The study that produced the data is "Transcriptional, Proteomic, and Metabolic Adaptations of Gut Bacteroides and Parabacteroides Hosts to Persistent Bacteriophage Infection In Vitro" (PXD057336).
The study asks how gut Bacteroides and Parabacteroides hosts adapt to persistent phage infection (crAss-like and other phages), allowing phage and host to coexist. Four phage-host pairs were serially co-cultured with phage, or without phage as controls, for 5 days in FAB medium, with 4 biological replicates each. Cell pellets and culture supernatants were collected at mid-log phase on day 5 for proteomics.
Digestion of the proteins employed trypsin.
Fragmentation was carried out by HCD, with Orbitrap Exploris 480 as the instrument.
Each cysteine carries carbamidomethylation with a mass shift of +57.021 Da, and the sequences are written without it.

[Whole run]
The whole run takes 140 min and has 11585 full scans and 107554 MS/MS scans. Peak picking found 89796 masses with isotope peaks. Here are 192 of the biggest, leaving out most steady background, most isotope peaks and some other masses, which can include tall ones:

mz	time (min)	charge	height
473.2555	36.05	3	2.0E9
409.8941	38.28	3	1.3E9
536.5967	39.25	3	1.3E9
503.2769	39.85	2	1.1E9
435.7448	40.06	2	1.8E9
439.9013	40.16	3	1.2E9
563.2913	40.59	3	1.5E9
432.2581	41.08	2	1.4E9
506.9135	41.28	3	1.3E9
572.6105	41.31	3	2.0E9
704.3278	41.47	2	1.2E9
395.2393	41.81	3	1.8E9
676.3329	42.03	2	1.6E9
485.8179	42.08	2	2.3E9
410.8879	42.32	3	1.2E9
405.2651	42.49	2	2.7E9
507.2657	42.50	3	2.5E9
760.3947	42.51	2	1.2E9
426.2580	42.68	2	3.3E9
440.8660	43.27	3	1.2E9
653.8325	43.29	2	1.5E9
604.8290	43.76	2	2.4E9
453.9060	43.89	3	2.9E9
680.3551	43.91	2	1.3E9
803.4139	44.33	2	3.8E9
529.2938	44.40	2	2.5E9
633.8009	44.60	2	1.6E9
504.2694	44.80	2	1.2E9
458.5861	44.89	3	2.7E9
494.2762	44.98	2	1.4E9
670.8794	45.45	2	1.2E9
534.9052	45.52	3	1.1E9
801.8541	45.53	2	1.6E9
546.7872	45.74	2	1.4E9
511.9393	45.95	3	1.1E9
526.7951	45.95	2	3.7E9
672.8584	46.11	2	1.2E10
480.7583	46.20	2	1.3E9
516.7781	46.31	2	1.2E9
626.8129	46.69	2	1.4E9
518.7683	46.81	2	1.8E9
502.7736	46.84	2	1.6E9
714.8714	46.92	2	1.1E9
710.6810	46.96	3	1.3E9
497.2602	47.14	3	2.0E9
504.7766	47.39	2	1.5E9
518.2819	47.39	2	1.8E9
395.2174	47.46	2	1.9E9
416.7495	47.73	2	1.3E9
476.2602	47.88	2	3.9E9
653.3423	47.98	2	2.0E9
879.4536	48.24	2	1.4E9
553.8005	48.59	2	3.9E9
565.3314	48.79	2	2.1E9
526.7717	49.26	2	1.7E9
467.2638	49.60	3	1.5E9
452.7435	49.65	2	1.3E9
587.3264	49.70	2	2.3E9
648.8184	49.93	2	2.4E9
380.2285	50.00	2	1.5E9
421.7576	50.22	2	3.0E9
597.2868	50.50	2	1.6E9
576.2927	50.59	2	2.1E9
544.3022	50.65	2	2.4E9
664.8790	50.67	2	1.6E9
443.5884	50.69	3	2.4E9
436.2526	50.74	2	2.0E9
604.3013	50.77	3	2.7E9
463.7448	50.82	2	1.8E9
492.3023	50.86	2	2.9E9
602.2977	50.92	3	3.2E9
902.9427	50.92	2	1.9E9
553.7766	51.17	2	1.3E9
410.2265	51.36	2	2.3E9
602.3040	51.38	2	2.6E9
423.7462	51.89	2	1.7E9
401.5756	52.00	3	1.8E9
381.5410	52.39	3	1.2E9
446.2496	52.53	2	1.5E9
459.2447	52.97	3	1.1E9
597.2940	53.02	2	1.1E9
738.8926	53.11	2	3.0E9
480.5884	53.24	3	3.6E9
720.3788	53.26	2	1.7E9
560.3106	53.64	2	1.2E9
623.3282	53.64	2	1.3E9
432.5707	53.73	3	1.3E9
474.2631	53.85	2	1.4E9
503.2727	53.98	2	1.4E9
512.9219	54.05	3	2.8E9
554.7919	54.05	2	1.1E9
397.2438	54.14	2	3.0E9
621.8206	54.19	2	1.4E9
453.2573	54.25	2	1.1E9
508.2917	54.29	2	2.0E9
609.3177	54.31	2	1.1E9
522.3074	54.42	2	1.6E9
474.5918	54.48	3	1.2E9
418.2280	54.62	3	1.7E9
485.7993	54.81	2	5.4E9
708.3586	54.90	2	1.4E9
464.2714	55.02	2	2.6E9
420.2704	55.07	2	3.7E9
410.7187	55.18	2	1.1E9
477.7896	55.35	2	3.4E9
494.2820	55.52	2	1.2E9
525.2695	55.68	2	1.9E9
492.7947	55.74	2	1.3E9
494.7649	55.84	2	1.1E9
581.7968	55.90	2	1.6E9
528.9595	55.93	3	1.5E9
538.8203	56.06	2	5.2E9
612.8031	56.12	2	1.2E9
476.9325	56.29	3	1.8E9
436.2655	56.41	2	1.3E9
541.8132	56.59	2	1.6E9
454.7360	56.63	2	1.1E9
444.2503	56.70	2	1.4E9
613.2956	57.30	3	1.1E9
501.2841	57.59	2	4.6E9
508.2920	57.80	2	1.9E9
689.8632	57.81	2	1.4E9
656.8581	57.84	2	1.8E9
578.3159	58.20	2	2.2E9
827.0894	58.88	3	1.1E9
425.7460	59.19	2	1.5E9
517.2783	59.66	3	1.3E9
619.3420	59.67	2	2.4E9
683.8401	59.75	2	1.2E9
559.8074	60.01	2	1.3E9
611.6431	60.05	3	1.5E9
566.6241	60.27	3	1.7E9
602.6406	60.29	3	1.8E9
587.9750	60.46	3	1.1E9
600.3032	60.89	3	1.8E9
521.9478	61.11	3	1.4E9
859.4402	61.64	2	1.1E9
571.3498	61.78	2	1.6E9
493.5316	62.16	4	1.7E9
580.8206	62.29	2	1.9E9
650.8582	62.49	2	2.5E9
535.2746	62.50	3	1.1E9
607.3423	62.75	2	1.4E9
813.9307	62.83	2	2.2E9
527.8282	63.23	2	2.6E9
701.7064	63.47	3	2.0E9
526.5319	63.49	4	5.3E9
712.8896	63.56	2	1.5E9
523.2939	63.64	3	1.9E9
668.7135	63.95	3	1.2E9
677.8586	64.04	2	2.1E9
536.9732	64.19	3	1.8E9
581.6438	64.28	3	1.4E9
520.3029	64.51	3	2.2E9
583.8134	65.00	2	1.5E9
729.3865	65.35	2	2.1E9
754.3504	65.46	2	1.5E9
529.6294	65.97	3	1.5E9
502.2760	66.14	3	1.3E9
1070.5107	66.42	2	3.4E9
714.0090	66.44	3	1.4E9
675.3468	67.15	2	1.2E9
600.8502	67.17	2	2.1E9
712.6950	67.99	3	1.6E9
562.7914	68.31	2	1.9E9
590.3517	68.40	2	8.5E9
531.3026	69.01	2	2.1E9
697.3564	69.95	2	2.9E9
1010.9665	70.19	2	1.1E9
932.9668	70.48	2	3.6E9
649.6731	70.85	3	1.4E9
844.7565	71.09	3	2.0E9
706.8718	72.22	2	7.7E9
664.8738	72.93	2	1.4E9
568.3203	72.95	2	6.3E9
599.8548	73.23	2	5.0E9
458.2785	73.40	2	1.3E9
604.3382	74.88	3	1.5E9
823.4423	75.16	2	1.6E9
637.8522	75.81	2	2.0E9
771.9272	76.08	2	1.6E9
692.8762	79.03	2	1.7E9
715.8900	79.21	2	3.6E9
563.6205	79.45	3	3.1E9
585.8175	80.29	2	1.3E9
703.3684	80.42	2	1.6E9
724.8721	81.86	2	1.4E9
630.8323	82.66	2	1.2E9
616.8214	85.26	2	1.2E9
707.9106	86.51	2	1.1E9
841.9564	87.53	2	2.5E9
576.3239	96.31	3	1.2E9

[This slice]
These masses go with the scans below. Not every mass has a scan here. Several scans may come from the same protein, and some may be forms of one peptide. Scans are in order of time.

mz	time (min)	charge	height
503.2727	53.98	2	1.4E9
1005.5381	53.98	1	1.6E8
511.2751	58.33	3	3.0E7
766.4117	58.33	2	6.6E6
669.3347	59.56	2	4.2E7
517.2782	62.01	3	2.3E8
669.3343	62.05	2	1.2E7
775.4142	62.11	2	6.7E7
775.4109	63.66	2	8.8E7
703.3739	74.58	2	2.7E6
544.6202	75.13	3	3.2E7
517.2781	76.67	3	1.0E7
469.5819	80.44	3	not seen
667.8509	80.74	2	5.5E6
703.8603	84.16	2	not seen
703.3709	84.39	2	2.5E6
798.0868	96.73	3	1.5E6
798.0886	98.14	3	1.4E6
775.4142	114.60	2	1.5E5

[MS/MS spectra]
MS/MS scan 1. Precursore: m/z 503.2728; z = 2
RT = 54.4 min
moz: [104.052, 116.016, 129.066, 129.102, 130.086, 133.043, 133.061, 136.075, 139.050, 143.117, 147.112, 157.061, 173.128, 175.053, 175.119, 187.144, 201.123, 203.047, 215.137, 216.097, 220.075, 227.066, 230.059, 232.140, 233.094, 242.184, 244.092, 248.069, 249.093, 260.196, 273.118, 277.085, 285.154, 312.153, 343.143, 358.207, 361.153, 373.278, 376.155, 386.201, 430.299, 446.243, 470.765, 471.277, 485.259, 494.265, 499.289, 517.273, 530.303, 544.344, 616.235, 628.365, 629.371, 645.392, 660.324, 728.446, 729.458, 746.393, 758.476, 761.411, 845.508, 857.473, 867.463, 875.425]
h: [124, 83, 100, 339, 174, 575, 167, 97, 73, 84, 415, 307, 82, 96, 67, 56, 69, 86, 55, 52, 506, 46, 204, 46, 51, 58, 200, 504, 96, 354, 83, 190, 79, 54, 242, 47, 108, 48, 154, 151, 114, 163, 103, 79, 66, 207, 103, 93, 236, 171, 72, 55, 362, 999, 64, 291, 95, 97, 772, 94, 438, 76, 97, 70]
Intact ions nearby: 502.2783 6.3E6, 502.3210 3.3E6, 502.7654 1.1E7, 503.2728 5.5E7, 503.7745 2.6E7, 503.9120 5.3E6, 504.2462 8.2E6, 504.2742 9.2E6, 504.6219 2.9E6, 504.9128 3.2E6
What it could be:
  CSITNGILK (0.99)
Protein: DUF4988 domain-containing protein (DWX27_08200, A0A412P9Z9, Bacteroides intestinalis)
Identified fragments: 129.102 [y1-H2O], 130.086 [y1-NH3], 133.043 [a1], 147.112 [y1], 173.128 [internal SI-CO], 187.144 [internal IT-CO], 201.123 [internal SI], 215.137 [internal IT], 216.097 [internal TN], 220.075 [a2], 230.059 [b2-H2O], 242.184 [y2-H2O], 248.069 [b2], 260.196 [y2], 273.118 [internal TNG], 285.154 [internal NGI], 343.143 [b3-H2O], 361.153 [b3], 373.278 [y3], 386.201 [internal ITNG], 430.299 [y4], 494.265 [precursor-H2O 2+], 544.344 [y5], 616.235 [b6-NH3], 628.365 [y6-NH3], 645.392 [y6], 758.476 [y7], 845.508 [y8]

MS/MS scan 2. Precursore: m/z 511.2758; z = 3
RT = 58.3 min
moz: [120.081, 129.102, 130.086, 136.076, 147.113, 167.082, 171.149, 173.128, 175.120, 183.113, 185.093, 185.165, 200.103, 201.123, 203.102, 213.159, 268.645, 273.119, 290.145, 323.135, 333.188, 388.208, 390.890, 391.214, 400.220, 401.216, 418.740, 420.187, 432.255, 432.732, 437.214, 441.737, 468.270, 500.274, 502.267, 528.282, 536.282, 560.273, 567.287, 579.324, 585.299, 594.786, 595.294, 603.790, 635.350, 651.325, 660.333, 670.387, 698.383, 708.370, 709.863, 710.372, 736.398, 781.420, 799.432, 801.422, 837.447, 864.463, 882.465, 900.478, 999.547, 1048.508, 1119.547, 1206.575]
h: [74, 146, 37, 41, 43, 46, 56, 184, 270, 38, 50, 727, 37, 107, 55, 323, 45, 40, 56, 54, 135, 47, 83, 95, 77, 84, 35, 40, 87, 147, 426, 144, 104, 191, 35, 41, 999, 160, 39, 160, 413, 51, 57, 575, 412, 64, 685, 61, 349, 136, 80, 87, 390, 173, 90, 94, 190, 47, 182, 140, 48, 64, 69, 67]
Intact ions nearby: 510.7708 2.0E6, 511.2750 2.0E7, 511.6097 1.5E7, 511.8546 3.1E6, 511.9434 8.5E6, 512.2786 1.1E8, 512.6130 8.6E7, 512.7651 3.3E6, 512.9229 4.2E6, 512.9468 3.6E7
What it could be:
  LVLSAD[Dehydrated]DKEFVGTR (0.45)
  LVLSADD[Dehydrated]KEFVGTR (0.45)
The site of the modification is ambiguous.
Protein: DUF4988 domain-containing protein (DWX27_08200, A0A412P9Z9, Bacteroides intestinalis)
Identified fragments for the leading candidate: 120.081 [imm F], 175.120 [y1], 185.165 [a2], 213.159 [b2], 333.188 [y3], 418.740 [y7 2+], 432.255 [y4], 560.273 [y10 2+], 579.324 [y5], 594.786 [y11-H2O 2+], 595.294 [y11-H2O 2+ M+1], 603.790 [y11 2+], 651.325 [y12-H2O 2+], 660.333 [y12 2+], 708.370 [y6], 709.863 [y13 2+], 1048.508 [y9], 1119.547 [y10], 1206.575 [y11]

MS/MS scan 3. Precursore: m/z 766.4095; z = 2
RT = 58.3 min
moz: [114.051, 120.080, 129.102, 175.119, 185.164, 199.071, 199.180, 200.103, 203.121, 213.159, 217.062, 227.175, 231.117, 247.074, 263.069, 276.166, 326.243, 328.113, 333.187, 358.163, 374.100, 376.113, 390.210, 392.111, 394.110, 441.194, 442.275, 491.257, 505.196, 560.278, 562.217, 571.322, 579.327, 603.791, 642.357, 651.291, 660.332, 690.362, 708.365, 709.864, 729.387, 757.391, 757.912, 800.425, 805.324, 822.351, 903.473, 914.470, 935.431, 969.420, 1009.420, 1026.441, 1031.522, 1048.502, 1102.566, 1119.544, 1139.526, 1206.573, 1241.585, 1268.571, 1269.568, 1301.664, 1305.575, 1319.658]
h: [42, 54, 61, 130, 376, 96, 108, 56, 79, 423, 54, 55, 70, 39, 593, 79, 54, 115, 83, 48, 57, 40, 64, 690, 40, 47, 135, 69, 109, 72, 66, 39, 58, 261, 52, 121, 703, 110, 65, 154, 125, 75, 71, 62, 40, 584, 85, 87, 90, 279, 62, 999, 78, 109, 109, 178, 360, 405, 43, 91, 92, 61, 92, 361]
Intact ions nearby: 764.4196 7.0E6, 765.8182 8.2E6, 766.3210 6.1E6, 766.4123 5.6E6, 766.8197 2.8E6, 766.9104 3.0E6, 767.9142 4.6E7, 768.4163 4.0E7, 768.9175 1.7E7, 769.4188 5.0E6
What it could be:
  LVLSAD[Dehydrated]DKEFVGTR (0.45)
  LVLSADD[Dehydrated]KEFVGTR (0.40)
The site of the modification is ambiguous.
Protein: DUF4988 domain-containing protein (DWX27_08200, A0A412P9Z9, Bacteroides intestinalis)
Identified fragments for the leading candidate: 120.080 [imm F], 175.119 [y1], 185.164 [a2], 213.159 [b2], 276.166 [y2], 326.243 [b3], 333.187 [y3], 560.278 [y10 2+], 579.327 [y5], 603.791 [y11 2+], 660.332 [y12 2+], 690.362 [y6-H2O], 708.365 [y6], 709.864 [y13 2+], 1048.502 [y9], 1119.544 [y10], 1206.573 [y11], 1319.658 [y12]

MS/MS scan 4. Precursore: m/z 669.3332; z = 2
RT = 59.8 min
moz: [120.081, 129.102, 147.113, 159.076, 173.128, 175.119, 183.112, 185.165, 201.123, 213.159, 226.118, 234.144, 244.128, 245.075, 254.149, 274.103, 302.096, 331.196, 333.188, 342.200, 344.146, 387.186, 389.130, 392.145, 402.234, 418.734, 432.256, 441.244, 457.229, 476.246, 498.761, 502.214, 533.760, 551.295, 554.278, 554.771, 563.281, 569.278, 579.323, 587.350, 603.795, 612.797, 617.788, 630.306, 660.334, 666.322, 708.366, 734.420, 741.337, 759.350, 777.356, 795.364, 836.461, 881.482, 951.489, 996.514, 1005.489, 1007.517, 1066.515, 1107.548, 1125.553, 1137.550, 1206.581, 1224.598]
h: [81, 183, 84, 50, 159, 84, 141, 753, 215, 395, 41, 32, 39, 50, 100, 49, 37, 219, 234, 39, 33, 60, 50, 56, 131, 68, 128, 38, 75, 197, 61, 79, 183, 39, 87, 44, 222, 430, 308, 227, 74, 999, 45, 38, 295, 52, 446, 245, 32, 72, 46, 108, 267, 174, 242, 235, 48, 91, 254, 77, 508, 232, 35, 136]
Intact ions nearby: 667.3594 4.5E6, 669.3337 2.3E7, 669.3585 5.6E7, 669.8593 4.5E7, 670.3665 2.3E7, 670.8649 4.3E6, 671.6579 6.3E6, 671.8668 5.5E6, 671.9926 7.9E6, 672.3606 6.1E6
What it could be:
  LSADDKEFVGTR (0.99)
Protein: DUF4988 domain-containing protein (DWX27_08200, A0A412P9Z9, Bacteroides intestinalis)
Identified fragments: 120.081 [imm F], 159.076 [internal SA], 173.128 [a2], 175.119 [y1], 183.112 [b2-H2O], 201.123 [b2], 244.128 [internal DK], 254.149 [b3-H2O], 274.103 [internal SAD], 302.096 [internal ADD], 333.188 [y3], 387.186 [b4], 389.130 [internal SADD], 418.734 [y7 2+], 432.256 [y4], 476.246 [y8 2+], 502.214 [b5], 533.760 [y9 2+], 569.278 [y10 2+], 579.323 [y5], 603.795 [y11-H2O 2+], 612.797 [y11 2+], 630.306 [b6], 660.334 [precursor-H2O 2+], 708.366 [y6], 741.337 [b7-H2O], 759.350 [b7], 836.461 [y7], 951.489 [y8], 1005.489 [b9], 1066.515 [y9], 1137.550 [y10], 1206.581 [y11-H2O]

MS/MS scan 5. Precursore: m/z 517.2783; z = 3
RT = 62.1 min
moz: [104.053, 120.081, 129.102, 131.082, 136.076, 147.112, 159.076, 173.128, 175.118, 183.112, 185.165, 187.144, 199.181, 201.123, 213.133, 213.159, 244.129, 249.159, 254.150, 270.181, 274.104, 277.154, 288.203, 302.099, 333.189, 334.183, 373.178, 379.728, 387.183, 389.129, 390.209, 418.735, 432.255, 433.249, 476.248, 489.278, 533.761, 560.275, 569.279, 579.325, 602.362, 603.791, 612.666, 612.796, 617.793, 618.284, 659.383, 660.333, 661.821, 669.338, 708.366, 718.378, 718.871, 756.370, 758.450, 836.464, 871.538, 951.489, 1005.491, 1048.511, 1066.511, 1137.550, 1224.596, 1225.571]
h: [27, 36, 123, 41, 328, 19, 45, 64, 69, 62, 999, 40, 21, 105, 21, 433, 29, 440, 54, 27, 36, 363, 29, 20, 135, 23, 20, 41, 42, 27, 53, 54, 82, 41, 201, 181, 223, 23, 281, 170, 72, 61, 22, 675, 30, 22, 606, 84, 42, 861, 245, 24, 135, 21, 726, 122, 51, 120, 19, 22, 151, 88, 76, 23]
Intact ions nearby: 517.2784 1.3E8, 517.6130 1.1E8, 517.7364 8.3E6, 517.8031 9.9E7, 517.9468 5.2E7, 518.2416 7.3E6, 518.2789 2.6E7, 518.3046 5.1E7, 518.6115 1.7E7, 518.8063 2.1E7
Compared with scan 4, this peptide measures about 212.16 Da heavier. The peaks in common include that scan's y7 2+, y8, y8 2+, y9, y9 2+, y10, y10 2+ and y11 2+.
What it could be:
  LVLSADDKEFVGTR (0.99)
Protein: DUF4988 domain-containing protein (DWX27_08200, A0A412P9Z9, Bacteroides intestinalis)
Identified fragments: 120.081 [imm F], 131.082 [internal SA-CO], 159.076 [internal SA], 173.128 [internal LS-CO], 175.118 [y1], 183.112 [internal LS-H2O], 185.165 [a2], 201.123 [internal LS], 213.159 [b2], 244.129 [internal DK], 274.104 [internal SAD], 302.099 [internal ADD], 333.189 [y3], 389.129 [internal SADD], 418.735 [y7 2+], 432.255 [y4], 476.248 [y8 2+], 533.761 [y9 2+], 560.275 [y10-H2O 2+], 569.279 [y10 2+], 579.325 [y5], 603.791 [y11-H2O 2+], 612.796 [y11 2+], 660.333 [y12-H2O 2+], 669.338 [y12 2+], 708.366 [y6], 718.871 [y13 2+], 836.464 [y7], 951.489 [y8], 1048.511 [y9-H2O], 1066.511 [y9], 1137.550 [y10]
Likely co-fragmented peptide: YLVGIVTNR (2+, m/z 517.80): 277.154 [b2], 390.209 [y3], 489.278 [y4], 602.362 [y5], 659.383 [y6], 758.450 [y7], 871.538 [y8]

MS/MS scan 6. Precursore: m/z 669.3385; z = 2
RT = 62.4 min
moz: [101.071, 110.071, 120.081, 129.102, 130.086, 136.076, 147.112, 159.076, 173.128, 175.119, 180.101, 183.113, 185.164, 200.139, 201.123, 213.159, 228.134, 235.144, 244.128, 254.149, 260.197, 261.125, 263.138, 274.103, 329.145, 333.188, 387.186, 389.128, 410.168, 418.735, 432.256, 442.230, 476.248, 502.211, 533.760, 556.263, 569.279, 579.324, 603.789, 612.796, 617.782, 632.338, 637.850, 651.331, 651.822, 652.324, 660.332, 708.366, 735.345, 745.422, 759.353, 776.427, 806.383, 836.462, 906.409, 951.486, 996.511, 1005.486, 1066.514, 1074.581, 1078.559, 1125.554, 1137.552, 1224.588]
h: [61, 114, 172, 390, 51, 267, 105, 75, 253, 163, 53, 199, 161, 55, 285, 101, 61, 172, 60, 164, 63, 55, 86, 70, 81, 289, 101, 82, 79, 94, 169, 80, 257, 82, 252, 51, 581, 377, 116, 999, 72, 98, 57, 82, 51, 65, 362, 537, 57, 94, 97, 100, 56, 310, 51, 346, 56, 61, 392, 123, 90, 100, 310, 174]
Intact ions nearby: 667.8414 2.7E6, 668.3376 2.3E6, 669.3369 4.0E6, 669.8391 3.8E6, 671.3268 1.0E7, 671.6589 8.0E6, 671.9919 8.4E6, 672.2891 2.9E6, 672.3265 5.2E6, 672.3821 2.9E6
Same precursor as scan 4, but 3 min later. Recurring here: scan 4's y7 2+, y8, y8 2+, y9, y9 2+, y10, y10 2+ and y11 2+.
What it could be:
  LSADDKEFVGTR (0.99)
Protein: DUF4988 domain-containing protein (DWX27_08200, A0A412P9Z9, Bacteroides intestinalis)
Identified fragments: 120.081 [imm F], 159.076 [internal SA], 173.128 [a2], 175.119 [y1], 183.113 [b2-H2O], 201.123 [b2], 244.128 [internal DK], 254.149 [b3-H2O], 274.103 [internal SAD], 333.188 [y3], 387.186 [b4], 389.128 [internal SADD], 418.735 [y7 2+], 432.256 [y4], 476.248 [y8 2+], 502.211 [b5], 533.760 [y9 2+], 569.279 [y10 2+], 579.324 [y5], 603.789 [y11-H2O 2+], 612.796 [y11 2+], 660.332 [precursor-H2O 2+], 708.366 [y6], 759.353 [b7], 836.462 [y7], 951.486 [y8], 1005.486 [b9], 1066.514 [y9], 1137.552 [y10], 1224.588 [y11]

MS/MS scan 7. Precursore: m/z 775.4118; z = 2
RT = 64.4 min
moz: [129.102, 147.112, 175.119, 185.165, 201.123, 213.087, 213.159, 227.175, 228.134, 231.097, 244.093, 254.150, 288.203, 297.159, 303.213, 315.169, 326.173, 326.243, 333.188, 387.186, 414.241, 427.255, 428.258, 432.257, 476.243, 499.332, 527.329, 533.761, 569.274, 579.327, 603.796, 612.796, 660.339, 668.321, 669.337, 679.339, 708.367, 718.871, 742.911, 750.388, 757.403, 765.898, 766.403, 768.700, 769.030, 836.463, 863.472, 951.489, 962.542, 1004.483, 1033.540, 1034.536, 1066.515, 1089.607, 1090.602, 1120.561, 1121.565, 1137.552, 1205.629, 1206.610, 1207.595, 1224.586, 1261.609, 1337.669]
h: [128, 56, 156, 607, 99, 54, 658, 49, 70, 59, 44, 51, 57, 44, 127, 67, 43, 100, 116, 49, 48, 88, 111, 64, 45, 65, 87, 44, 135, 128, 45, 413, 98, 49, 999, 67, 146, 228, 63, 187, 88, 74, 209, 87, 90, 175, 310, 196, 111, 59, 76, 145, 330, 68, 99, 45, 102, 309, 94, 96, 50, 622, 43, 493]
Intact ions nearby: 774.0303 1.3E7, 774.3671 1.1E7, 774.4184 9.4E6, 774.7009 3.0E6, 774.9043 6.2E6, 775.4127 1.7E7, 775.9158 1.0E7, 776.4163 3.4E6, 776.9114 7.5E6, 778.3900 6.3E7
Same neutral mass as scan 5, at another charge, but 2 min later. Shared peaks include that scan's y8 2+, y9, y9 2+, y10, y10 2+, y11 2+, y12 2+ and y13 2+.
What it could be:
  LVLSADDKEFVGTR (0.99)
Protein: DUF4988 domain-containing protein (DWX27_08200, A0A412P9Z9, Bacteroides intestinalis)
Identified fragments: 175.119 [y1], 185.165 [a2], 201.123 [internal LS], 213.159 [b2], 326.243 [b3], 333.188 [y3], 387.186 [internal LSAD], 414.241 [y4-H2O], 432.257 [y4], 476.243 [y8 2+], 533.761 [y9 2+], 569.274 [y10 2+], 579.327 [y5], 603.796 [y11-H2O 2+], 612.796 [y11 2+], 669.337 [y12 2+], 708.367 [y6], 718.871 [y13 2+], 766.403 [precursor-H2O 2+], 836.463 [y7], 951.489 [y8], 1066.515 [y9], 1137.552 [y10], 1224.586 [y11], 1337.669 [y12]

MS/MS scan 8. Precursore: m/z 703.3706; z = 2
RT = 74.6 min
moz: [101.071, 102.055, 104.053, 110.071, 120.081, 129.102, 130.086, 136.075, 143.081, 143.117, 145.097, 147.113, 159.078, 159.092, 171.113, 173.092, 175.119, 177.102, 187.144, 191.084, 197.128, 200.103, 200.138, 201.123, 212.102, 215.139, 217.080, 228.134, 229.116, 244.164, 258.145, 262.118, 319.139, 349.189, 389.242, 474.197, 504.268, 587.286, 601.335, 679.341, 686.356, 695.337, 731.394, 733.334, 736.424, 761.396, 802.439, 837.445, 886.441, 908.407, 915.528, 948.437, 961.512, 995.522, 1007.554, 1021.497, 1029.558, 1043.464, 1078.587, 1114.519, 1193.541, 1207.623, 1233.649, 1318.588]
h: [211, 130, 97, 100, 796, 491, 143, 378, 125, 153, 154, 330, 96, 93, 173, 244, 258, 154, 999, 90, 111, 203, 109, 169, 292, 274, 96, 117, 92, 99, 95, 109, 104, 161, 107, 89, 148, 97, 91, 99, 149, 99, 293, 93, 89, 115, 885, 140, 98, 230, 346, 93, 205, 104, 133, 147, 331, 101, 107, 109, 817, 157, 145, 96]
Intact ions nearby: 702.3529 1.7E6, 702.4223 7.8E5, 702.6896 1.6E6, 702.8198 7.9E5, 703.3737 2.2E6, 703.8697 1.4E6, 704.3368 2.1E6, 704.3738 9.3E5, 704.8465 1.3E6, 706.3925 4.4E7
What it could be:
  ATGFNIANIDLEK (0.99)
Protein: DUF4988 domain-containing protein (DWX27_08200, A0A412P9Z9, Bacteroides intestinalis)
Identified fragments: 102.055 [imm E], 120.081 [imm F], 129.102 [y1-H2O], 130.086 [y1-NH3], 145.097 [a2], 147.113 [y1], 173.092 [b2], 212.102 [b3-H2O], 258.145 [y2-H2O], 319.139 [internal GFN], 389.242 [y3], 474.197 [b5-NH3], 504.268 [y4], 587.286 [b6-NH3], 731.394 [y6], 802.439 [y7], 915.528 [y8], 1029.558 [y9], 1233.649 [y11]
Likely co-fragmented peptide: TIGDINDDFIER (2+, m/z 704.34): 175.119 [y1], 215.139 [b2], 679.341 [y5], 908.407 [y7], 1021.497 [y8], 1193.541 [y10]

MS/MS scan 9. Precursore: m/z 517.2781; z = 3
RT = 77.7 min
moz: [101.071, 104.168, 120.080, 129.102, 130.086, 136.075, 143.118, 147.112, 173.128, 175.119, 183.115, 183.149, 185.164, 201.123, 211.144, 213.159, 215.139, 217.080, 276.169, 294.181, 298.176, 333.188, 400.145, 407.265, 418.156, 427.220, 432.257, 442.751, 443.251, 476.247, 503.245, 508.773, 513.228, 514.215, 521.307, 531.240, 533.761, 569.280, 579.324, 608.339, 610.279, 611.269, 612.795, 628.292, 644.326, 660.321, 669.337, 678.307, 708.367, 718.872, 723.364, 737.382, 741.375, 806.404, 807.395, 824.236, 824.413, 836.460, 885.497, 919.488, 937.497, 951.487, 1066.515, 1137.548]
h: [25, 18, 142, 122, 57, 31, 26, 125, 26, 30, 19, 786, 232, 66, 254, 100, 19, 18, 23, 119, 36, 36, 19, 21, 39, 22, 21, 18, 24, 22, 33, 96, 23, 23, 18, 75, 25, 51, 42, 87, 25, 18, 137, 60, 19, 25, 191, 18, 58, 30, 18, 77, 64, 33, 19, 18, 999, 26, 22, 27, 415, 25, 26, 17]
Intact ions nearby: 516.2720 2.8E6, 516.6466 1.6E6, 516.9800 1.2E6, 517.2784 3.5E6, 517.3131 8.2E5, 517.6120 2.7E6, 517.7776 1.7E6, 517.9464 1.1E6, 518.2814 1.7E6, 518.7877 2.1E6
Same precursor as scan 5, but 16 min later. Recurring here: that scan's y8 2+, y9, y9 2+, y10, y10 2+, y11 2+, y12 2+ and y13 2+.
What it could be:
  LVLSADDKEFVGTR (0.99)
Protein: DUF4988 domain-containing protein (DWX27_08200, A0A412P9Z9, Bacteroides intestinalis)
Identified fragments: 120.080 [imm F], 175.119 [y1], 185.164 [a2], 213.159 [b2], 276.169 [y2], 333.188 [y3], 432.257 [y4], 476.247 [y8 2+], 533.761 [y9 2+], 569.280 [y10 2+], 579.324 [y5], 612.795 [y11 2+], 669.337 [y12 2+], 708.367 [y6], 718.872 [y13 2+], 836.460 [y7], 951.487 [y8], 1066.515 [y9], 1137.548 [y10]
Likely co-fragmented peptide: SLENSPLFK (2+, m/z 517.78): 147.112 [y1], 201.123 [b2], 294.181 [y2], 407.265 [y3], 531.240 [b5], 628.292 [b6], 741.375 [b7]

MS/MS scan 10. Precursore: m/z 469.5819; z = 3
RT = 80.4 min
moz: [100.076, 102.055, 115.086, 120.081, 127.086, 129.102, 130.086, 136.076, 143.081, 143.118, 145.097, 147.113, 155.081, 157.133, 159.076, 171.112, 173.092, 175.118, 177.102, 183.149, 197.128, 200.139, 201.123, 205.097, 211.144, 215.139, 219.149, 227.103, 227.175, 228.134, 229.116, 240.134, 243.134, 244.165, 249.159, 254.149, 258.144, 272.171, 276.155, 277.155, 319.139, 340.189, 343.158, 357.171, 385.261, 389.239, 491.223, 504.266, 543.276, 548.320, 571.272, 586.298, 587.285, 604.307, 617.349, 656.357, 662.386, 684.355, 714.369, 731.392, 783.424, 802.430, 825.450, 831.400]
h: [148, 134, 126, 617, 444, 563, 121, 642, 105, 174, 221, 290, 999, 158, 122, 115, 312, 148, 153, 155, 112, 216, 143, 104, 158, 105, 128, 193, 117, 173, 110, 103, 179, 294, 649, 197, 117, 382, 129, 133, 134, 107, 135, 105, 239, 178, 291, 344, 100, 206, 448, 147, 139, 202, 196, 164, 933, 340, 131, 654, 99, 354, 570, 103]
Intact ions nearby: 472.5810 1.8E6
What it could be:
  ATGFNIANIDLEK at M+1 (0.99)
Protein: DUF4988 domain-containing protein (DWX27_08200, A0A412P9Z9, Bacteroides intestinalis)
Identified fragments: 102.055 [imm E], 120.081 [imm F], 129.102 [y1-H2O], 130.086 [y1-NH3], 145.097 [a2], 147.113 [y1], 155.081 [b2-H2O], 173.092 [b2], 258.144 [y2-H2O], 276.155 [y2], 319.139 [internal GFN], 343.158 [internal NID], 389.239 [y3], 491.223 [b5], 504.266 [y4], 586.298 [b6-H2O], 587.285 [b6-NH3], 604.307 [b6], 617.349 [y5], 714.369 [y6-NH3], 731.392 [y6], 802.430 [y7]

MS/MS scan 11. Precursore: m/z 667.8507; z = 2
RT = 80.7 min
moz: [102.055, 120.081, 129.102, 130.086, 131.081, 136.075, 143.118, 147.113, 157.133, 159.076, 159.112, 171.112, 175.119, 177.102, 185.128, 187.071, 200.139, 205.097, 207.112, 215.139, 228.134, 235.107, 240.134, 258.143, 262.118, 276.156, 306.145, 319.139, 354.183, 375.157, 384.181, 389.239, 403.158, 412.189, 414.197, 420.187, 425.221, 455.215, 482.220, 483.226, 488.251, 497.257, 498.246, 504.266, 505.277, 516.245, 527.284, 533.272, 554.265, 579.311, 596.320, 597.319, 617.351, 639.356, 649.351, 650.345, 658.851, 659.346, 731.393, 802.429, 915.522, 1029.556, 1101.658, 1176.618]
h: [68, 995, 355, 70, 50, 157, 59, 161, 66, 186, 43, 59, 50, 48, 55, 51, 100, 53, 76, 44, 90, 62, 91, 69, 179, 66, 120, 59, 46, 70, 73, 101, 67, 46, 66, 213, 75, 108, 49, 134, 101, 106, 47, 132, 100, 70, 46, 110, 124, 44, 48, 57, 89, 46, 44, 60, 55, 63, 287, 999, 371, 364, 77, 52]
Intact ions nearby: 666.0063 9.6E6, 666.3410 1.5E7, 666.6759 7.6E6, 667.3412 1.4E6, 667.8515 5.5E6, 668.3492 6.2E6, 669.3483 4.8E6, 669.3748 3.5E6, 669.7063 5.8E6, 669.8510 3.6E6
Compared with scan 8, the neutral mass is about 71.04 Da lighter. Recurring here: scan 8's y1, y3, y4, y6, y7, y8 and y9.
What it could be:
  TGFNIANIDLEK (0.99)
Protein: DUF4988 domain-containing protein (DWX27_08200, A0A412P9Z9, Bacteroides intestinalis)
Identified fragments: 102.055 [imm E], 120.081 [imm F], 129.102 [y1-H2O], 130.086 [y1-NH3], 131.081 [a2], 147.113 [y1], 157.133 [internal IA-CO], 159.076 [b2], 177.102 [internal GF-CO], 185.128 [internal IA], 200.139 [internal NI-CO], 205.097 [internal GF], 228.134 [internal NI], 258.143 [y2-H2O], 262.118 [internal FN], 276.156 [y2], 306.145 [b3], 319.139 [internal GFN], 389.239 [y3], 403.158 [b4-NH3], 414.197 [internal ANID], 420.187 [b4], 504.266 [y4], 505.277 [a5], 516.245 [b5-NH3], 533.272 [b5], 617.351 [y5], 658.851 [precursor-H2O 2+], 731.393 [y6], 802.429 [y7], 915.522 [y8], 1029.556 [y9], 1176.618 [y10]

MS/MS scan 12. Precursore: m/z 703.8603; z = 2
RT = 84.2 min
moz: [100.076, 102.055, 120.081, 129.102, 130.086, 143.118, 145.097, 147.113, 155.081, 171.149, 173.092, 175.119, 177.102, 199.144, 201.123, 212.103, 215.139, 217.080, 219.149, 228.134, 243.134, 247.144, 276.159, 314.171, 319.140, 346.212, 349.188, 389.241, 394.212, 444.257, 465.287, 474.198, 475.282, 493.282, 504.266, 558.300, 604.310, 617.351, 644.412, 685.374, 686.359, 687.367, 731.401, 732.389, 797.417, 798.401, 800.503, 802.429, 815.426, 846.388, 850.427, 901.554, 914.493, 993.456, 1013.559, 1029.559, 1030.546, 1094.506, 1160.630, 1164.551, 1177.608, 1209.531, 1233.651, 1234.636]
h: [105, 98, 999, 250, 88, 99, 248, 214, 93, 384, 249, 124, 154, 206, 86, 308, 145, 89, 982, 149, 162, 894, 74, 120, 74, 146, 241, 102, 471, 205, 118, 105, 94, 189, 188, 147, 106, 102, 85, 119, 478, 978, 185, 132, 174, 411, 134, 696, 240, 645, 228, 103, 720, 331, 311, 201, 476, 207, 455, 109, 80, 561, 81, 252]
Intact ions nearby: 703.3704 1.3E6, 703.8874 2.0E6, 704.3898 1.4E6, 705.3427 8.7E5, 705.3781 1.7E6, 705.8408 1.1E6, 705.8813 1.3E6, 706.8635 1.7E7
Compared with scan 8, this peptide measures about 0.98 Da heavier. The peaks in common include scan 8's b2, y1, y3, y4, y6 and y7. Shifted by that mass: scan 8's y9 to 1030.546, y11 to 1234.636.
What it could be:
  ATGFN[Deamidated]IANIDLEK (0.90)
  ATGFNIAN[Deamidated]IDLEK (0.05)
The site of the modification is ambiguous.
Protein: DUF4988 domain-containing protein (DWX27_08200, A0A412P9Z9, Bacteroides intestinalis)
Identified fragments for the leading candidate: 102.055 [imm E], 120.081 [imm F], 129.102 [y1-H2O], 130.086 [y1-NH3], 145.097 [a2], 147.113 [y1], 155.081 [b2-H2O], 173.092 [b2], 212.103 [b3-H2O], 276.159 [y2], 389.241 [y3], 474.198 [b5-H2O], 504.266 [y4], 617.351 [y5], 731.401 [y6], 802.429 [y7], 1030.546 [y9], 1177.608 [y10], 1234.636 [y11]

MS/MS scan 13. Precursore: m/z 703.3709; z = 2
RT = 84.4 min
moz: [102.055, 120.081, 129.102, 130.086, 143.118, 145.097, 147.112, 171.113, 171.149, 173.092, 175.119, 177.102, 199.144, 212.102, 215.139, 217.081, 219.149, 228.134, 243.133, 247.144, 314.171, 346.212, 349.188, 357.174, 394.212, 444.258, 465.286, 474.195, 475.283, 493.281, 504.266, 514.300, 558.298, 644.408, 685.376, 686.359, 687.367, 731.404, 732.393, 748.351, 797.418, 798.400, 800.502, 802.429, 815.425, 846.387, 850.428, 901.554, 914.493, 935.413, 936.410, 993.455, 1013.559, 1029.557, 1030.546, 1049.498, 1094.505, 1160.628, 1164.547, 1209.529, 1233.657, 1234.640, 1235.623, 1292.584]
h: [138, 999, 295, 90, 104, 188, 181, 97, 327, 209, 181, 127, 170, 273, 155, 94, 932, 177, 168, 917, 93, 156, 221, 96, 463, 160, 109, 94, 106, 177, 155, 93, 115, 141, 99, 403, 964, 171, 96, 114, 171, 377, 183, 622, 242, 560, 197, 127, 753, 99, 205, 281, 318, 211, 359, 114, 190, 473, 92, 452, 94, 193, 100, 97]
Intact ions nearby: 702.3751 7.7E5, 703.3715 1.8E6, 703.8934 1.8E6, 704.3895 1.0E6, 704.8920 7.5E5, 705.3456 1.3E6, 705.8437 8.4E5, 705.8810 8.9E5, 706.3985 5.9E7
Same precursor as scan 8, but 10 min later. Recurring here: scan 8's b2, y1, y4, y7, y9 and y11.
What it could be:
  ATGFNIANIDLEK (0.99)
Protein: DUF4988 domain-containing protein (DWX27_08200, A0A412P9Z9, Bacteroides intestinalis)
Identified fragments: 102.055 [imm E], 120.081 [imm F], 129.102 [y1-H2O], 130.086 [y1-NH3], 145.097 [a2], 147.112 [y1], 173.092 [b2], 212.102 [b3-H2O], 474.195 [b5-NH3], 504.266 [y4], 802.429 [y7], 1029.557 [y9], 1233.657 [y11]
Likely co-fragmented peptide: FVFVVQPDNTLK (2+, m/z 703.88): 247.144 [b2], 394.212 [b3], 493.281 [b4], 687.367 [y6], 815.425 [y7], 914.493 [y8], 1013.559 [y9], 1160.628 [y10]

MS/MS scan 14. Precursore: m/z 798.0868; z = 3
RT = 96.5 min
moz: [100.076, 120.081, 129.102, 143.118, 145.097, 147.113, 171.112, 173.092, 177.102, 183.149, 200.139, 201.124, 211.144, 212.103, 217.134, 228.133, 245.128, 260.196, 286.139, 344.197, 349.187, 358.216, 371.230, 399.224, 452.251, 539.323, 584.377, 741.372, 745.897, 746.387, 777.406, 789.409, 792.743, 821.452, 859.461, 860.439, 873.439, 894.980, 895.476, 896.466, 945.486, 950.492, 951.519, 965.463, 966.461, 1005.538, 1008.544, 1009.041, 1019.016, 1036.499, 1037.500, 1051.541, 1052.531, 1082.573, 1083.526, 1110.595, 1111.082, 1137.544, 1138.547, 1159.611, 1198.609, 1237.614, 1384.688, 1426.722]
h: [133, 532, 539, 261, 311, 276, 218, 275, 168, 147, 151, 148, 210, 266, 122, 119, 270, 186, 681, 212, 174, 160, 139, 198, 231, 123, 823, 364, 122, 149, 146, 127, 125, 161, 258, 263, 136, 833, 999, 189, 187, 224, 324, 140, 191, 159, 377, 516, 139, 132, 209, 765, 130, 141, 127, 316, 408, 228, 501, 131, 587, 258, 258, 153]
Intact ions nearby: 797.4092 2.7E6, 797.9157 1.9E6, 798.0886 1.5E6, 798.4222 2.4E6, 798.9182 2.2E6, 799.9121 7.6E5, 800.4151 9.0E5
What it could be:
  ATGFNIANIDLEKCSITNGILK (0.90)
Protein: DUF4988 domain-containing protein (DWX27_08200, A0A412P9Z9, Bacteroides intestinalis)
Identified fragments: 120.081 [imm F], 129.102 [y1-H2O], 145.097 [a2], 147.113 [y1], 173.092 [b2], 212.103 [b3-H2O], 260.196 [y2], 371.230 [y7-NH3 2+], 745.897 [y13 2+], 859.461 [y15 2+], 894.980 [y16 2+], 895.476 [y16 2+ M+1], 951.519 [y17 2+], 1005.538 [y9], 1008.544 [y18 2+], 1009.041 [y18 2+ M+1], 1110.595 [y20 2+]

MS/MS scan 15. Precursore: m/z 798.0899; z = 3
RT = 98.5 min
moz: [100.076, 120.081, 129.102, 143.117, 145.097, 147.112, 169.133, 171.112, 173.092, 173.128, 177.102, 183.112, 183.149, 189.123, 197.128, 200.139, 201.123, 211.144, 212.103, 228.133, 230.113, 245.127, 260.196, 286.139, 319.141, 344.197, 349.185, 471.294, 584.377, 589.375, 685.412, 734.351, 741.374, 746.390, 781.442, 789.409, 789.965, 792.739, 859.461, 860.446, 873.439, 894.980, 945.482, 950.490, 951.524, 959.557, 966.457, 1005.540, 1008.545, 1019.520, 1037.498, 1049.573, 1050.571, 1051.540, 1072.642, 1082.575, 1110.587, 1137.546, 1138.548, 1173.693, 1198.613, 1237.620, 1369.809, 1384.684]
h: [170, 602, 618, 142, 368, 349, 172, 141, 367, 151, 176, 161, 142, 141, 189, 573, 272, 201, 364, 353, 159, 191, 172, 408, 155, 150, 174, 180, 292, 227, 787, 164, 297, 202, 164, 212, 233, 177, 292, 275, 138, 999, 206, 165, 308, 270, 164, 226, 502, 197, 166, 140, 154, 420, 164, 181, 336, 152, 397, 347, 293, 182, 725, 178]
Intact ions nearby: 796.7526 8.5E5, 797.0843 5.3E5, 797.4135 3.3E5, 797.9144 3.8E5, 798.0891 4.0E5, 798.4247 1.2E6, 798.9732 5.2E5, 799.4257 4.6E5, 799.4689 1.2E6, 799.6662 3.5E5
Same precursor as scan 14, but 2 min later. Recurring here: that scan's y1, y2, y9, y15 2+, y16 2+, y17 2+, y18 2+ and y20 2+.
What it could be:
  ATGFNIANIDLEKCSITNGILK (0.90)
Protein: DUF4988 domain-containing protein (DWX27_08200, A0A412P9Z9, Bacteroides intestinalis)
Identified fragments: 120.081 [imm F], 129.102 [y1-H2O], 145.097 [a2], 147.112 [y1], 173.092 [b2], 212.103 [b3-H2O], 230.113 [b3], 260.196 [y2], 319.141 [internal GFN], 859.461 [y15 2+], 894.980 [y16 2+], 951.524 [y17 2+], 1005.540 [y9], 1008.545 [y18 2+], 1110.587 [y20 2+]
Likely co-fragmented peptide: QVPVTLEQIPVFVK (2+, m/z 798.97): 228.133 [b2], 589.375 [y5], 959.557 [y8], 1072.642 [y9], 1173.693 [y10], 1369.809 [y12]

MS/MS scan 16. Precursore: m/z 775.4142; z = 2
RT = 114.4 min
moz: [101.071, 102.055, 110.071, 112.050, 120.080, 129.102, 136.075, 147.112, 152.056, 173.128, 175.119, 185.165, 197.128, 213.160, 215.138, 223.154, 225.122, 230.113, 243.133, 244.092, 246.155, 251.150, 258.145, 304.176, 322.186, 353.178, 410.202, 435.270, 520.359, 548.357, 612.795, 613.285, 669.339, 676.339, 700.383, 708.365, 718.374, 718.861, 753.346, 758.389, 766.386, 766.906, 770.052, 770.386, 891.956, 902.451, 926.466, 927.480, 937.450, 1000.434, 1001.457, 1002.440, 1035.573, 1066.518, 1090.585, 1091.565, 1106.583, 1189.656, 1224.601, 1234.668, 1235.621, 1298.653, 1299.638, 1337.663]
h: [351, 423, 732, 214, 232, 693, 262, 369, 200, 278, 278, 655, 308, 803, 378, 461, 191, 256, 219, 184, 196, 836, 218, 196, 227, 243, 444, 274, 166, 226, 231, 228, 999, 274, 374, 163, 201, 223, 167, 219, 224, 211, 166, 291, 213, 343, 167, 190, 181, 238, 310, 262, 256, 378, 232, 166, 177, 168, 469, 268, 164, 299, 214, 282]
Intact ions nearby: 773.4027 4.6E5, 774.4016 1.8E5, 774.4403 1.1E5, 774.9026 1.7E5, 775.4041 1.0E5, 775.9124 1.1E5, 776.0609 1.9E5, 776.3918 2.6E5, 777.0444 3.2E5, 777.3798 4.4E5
Same neutral mass as scan 5, at another charge, but 52 min later. Recurring here: scan 5's b2, y1, y6, y9, y11 2+, y12 2+ and y13 2+.
What it could be:
  LVLSADDKEFVGTR (0.90)
Protein: DUF4988 domain-containing protein (DWX27_08200, A0A412P9Z9, Bacteroides intestinalis)
Identified fragments: 102.055 [imm E], 120.080 [imm F], 175.119 [y1], 185.165 [a2], 213.160 [b2], 258.145 [internal VGT], 612.795 [y11 2+], 669.339 [y12 2+], 708.365 [y6], 718.861 [y13 2+], 766.906 [precursor-NH3 2+], 1066.518 [y9], 1224.601 [y11], 1337.663 [y12]

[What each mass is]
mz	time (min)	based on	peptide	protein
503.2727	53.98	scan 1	CSITNGILK	DUF4988 domain-containing protein (A0A412P9Z9)
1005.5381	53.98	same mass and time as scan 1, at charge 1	CSITNGILK	DUF4988 domain-containing protein (A0A412P9Z9)
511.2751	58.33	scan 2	LVLSAD[Dehydrated]DKEFVGTR (site uncertain)	DUF4988 domain-containing protein (A0A412P9Z9)
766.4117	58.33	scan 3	LVLSAD[Dehydrated]DKEFVGTR (site uncertain)	DUF4988 domain-containing protein (A0A412P9Z9)
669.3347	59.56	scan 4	LSADDKEFVGTR	DUF4988 domain-containing protein (A0A412P9Z9)
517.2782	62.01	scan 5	LVLSADDKEFVGTR	DUF4988 domain-containing protein (A0A412P9Z9)
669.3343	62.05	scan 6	LSADDKEFVGTR	DUF4988 domain-containing protein (A0A412P9Z9)
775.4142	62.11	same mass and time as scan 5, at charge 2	LVLSADDKEFVGTR	DUF4988 domain-containing protein (A0A412P9Z9)
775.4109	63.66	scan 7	LVLSADDKEFVGTR	DUF4988 domain-containing protein (A0A412P9Z9)
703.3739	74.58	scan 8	ATGFNIANIDLEK	DUF4988 domain-containing protein (A0A412P9Z9)
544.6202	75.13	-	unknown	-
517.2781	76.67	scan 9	LVLSADDKEFVGTR	DUF4988 domain-containing protein (A0A412P9Z9)
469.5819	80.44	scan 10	ATGFNIANIDLEK at M+1	DUF4988 domain-containing protein (A0A412P9Z9)
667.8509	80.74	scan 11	TGFNIANIDLEK	DUF4988 domain-containing protein (A0A412P9Z9)
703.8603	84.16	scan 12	ATGFN[Deamidated]IANIDLEK (site uncertain)	DUF4988 domain-containing protein (A0A412P9Z9)
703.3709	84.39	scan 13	ATGFNIANIDLEK	DUF4988 domain-containing protein (A0A412P9Z9)
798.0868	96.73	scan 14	ATGFNIANIDLEKCSITNGILK	DUF4988 domain-containing protein (A0A412P9Z9)
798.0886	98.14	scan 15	ATGFNIANIDLEKCSITNGILK	DUF4988 domain-containing protein (A0A412P9Z9)
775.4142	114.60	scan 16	LVLSADDKEFVGTR	DUF4988 domain-containing protein (A0A412P9Z9)

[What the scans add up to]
- Scans 1, 2, 3, 4, 5, 6, 7, 8, 9, 10, 11, 12, 13, 14, 15 and 16: 6 peptides of DUF4988 domain-containing protein (DWX27_08200, A0A412P9Z9, Bacteroides intestinalis). These scans cover residues 261-296 of its 963 residues.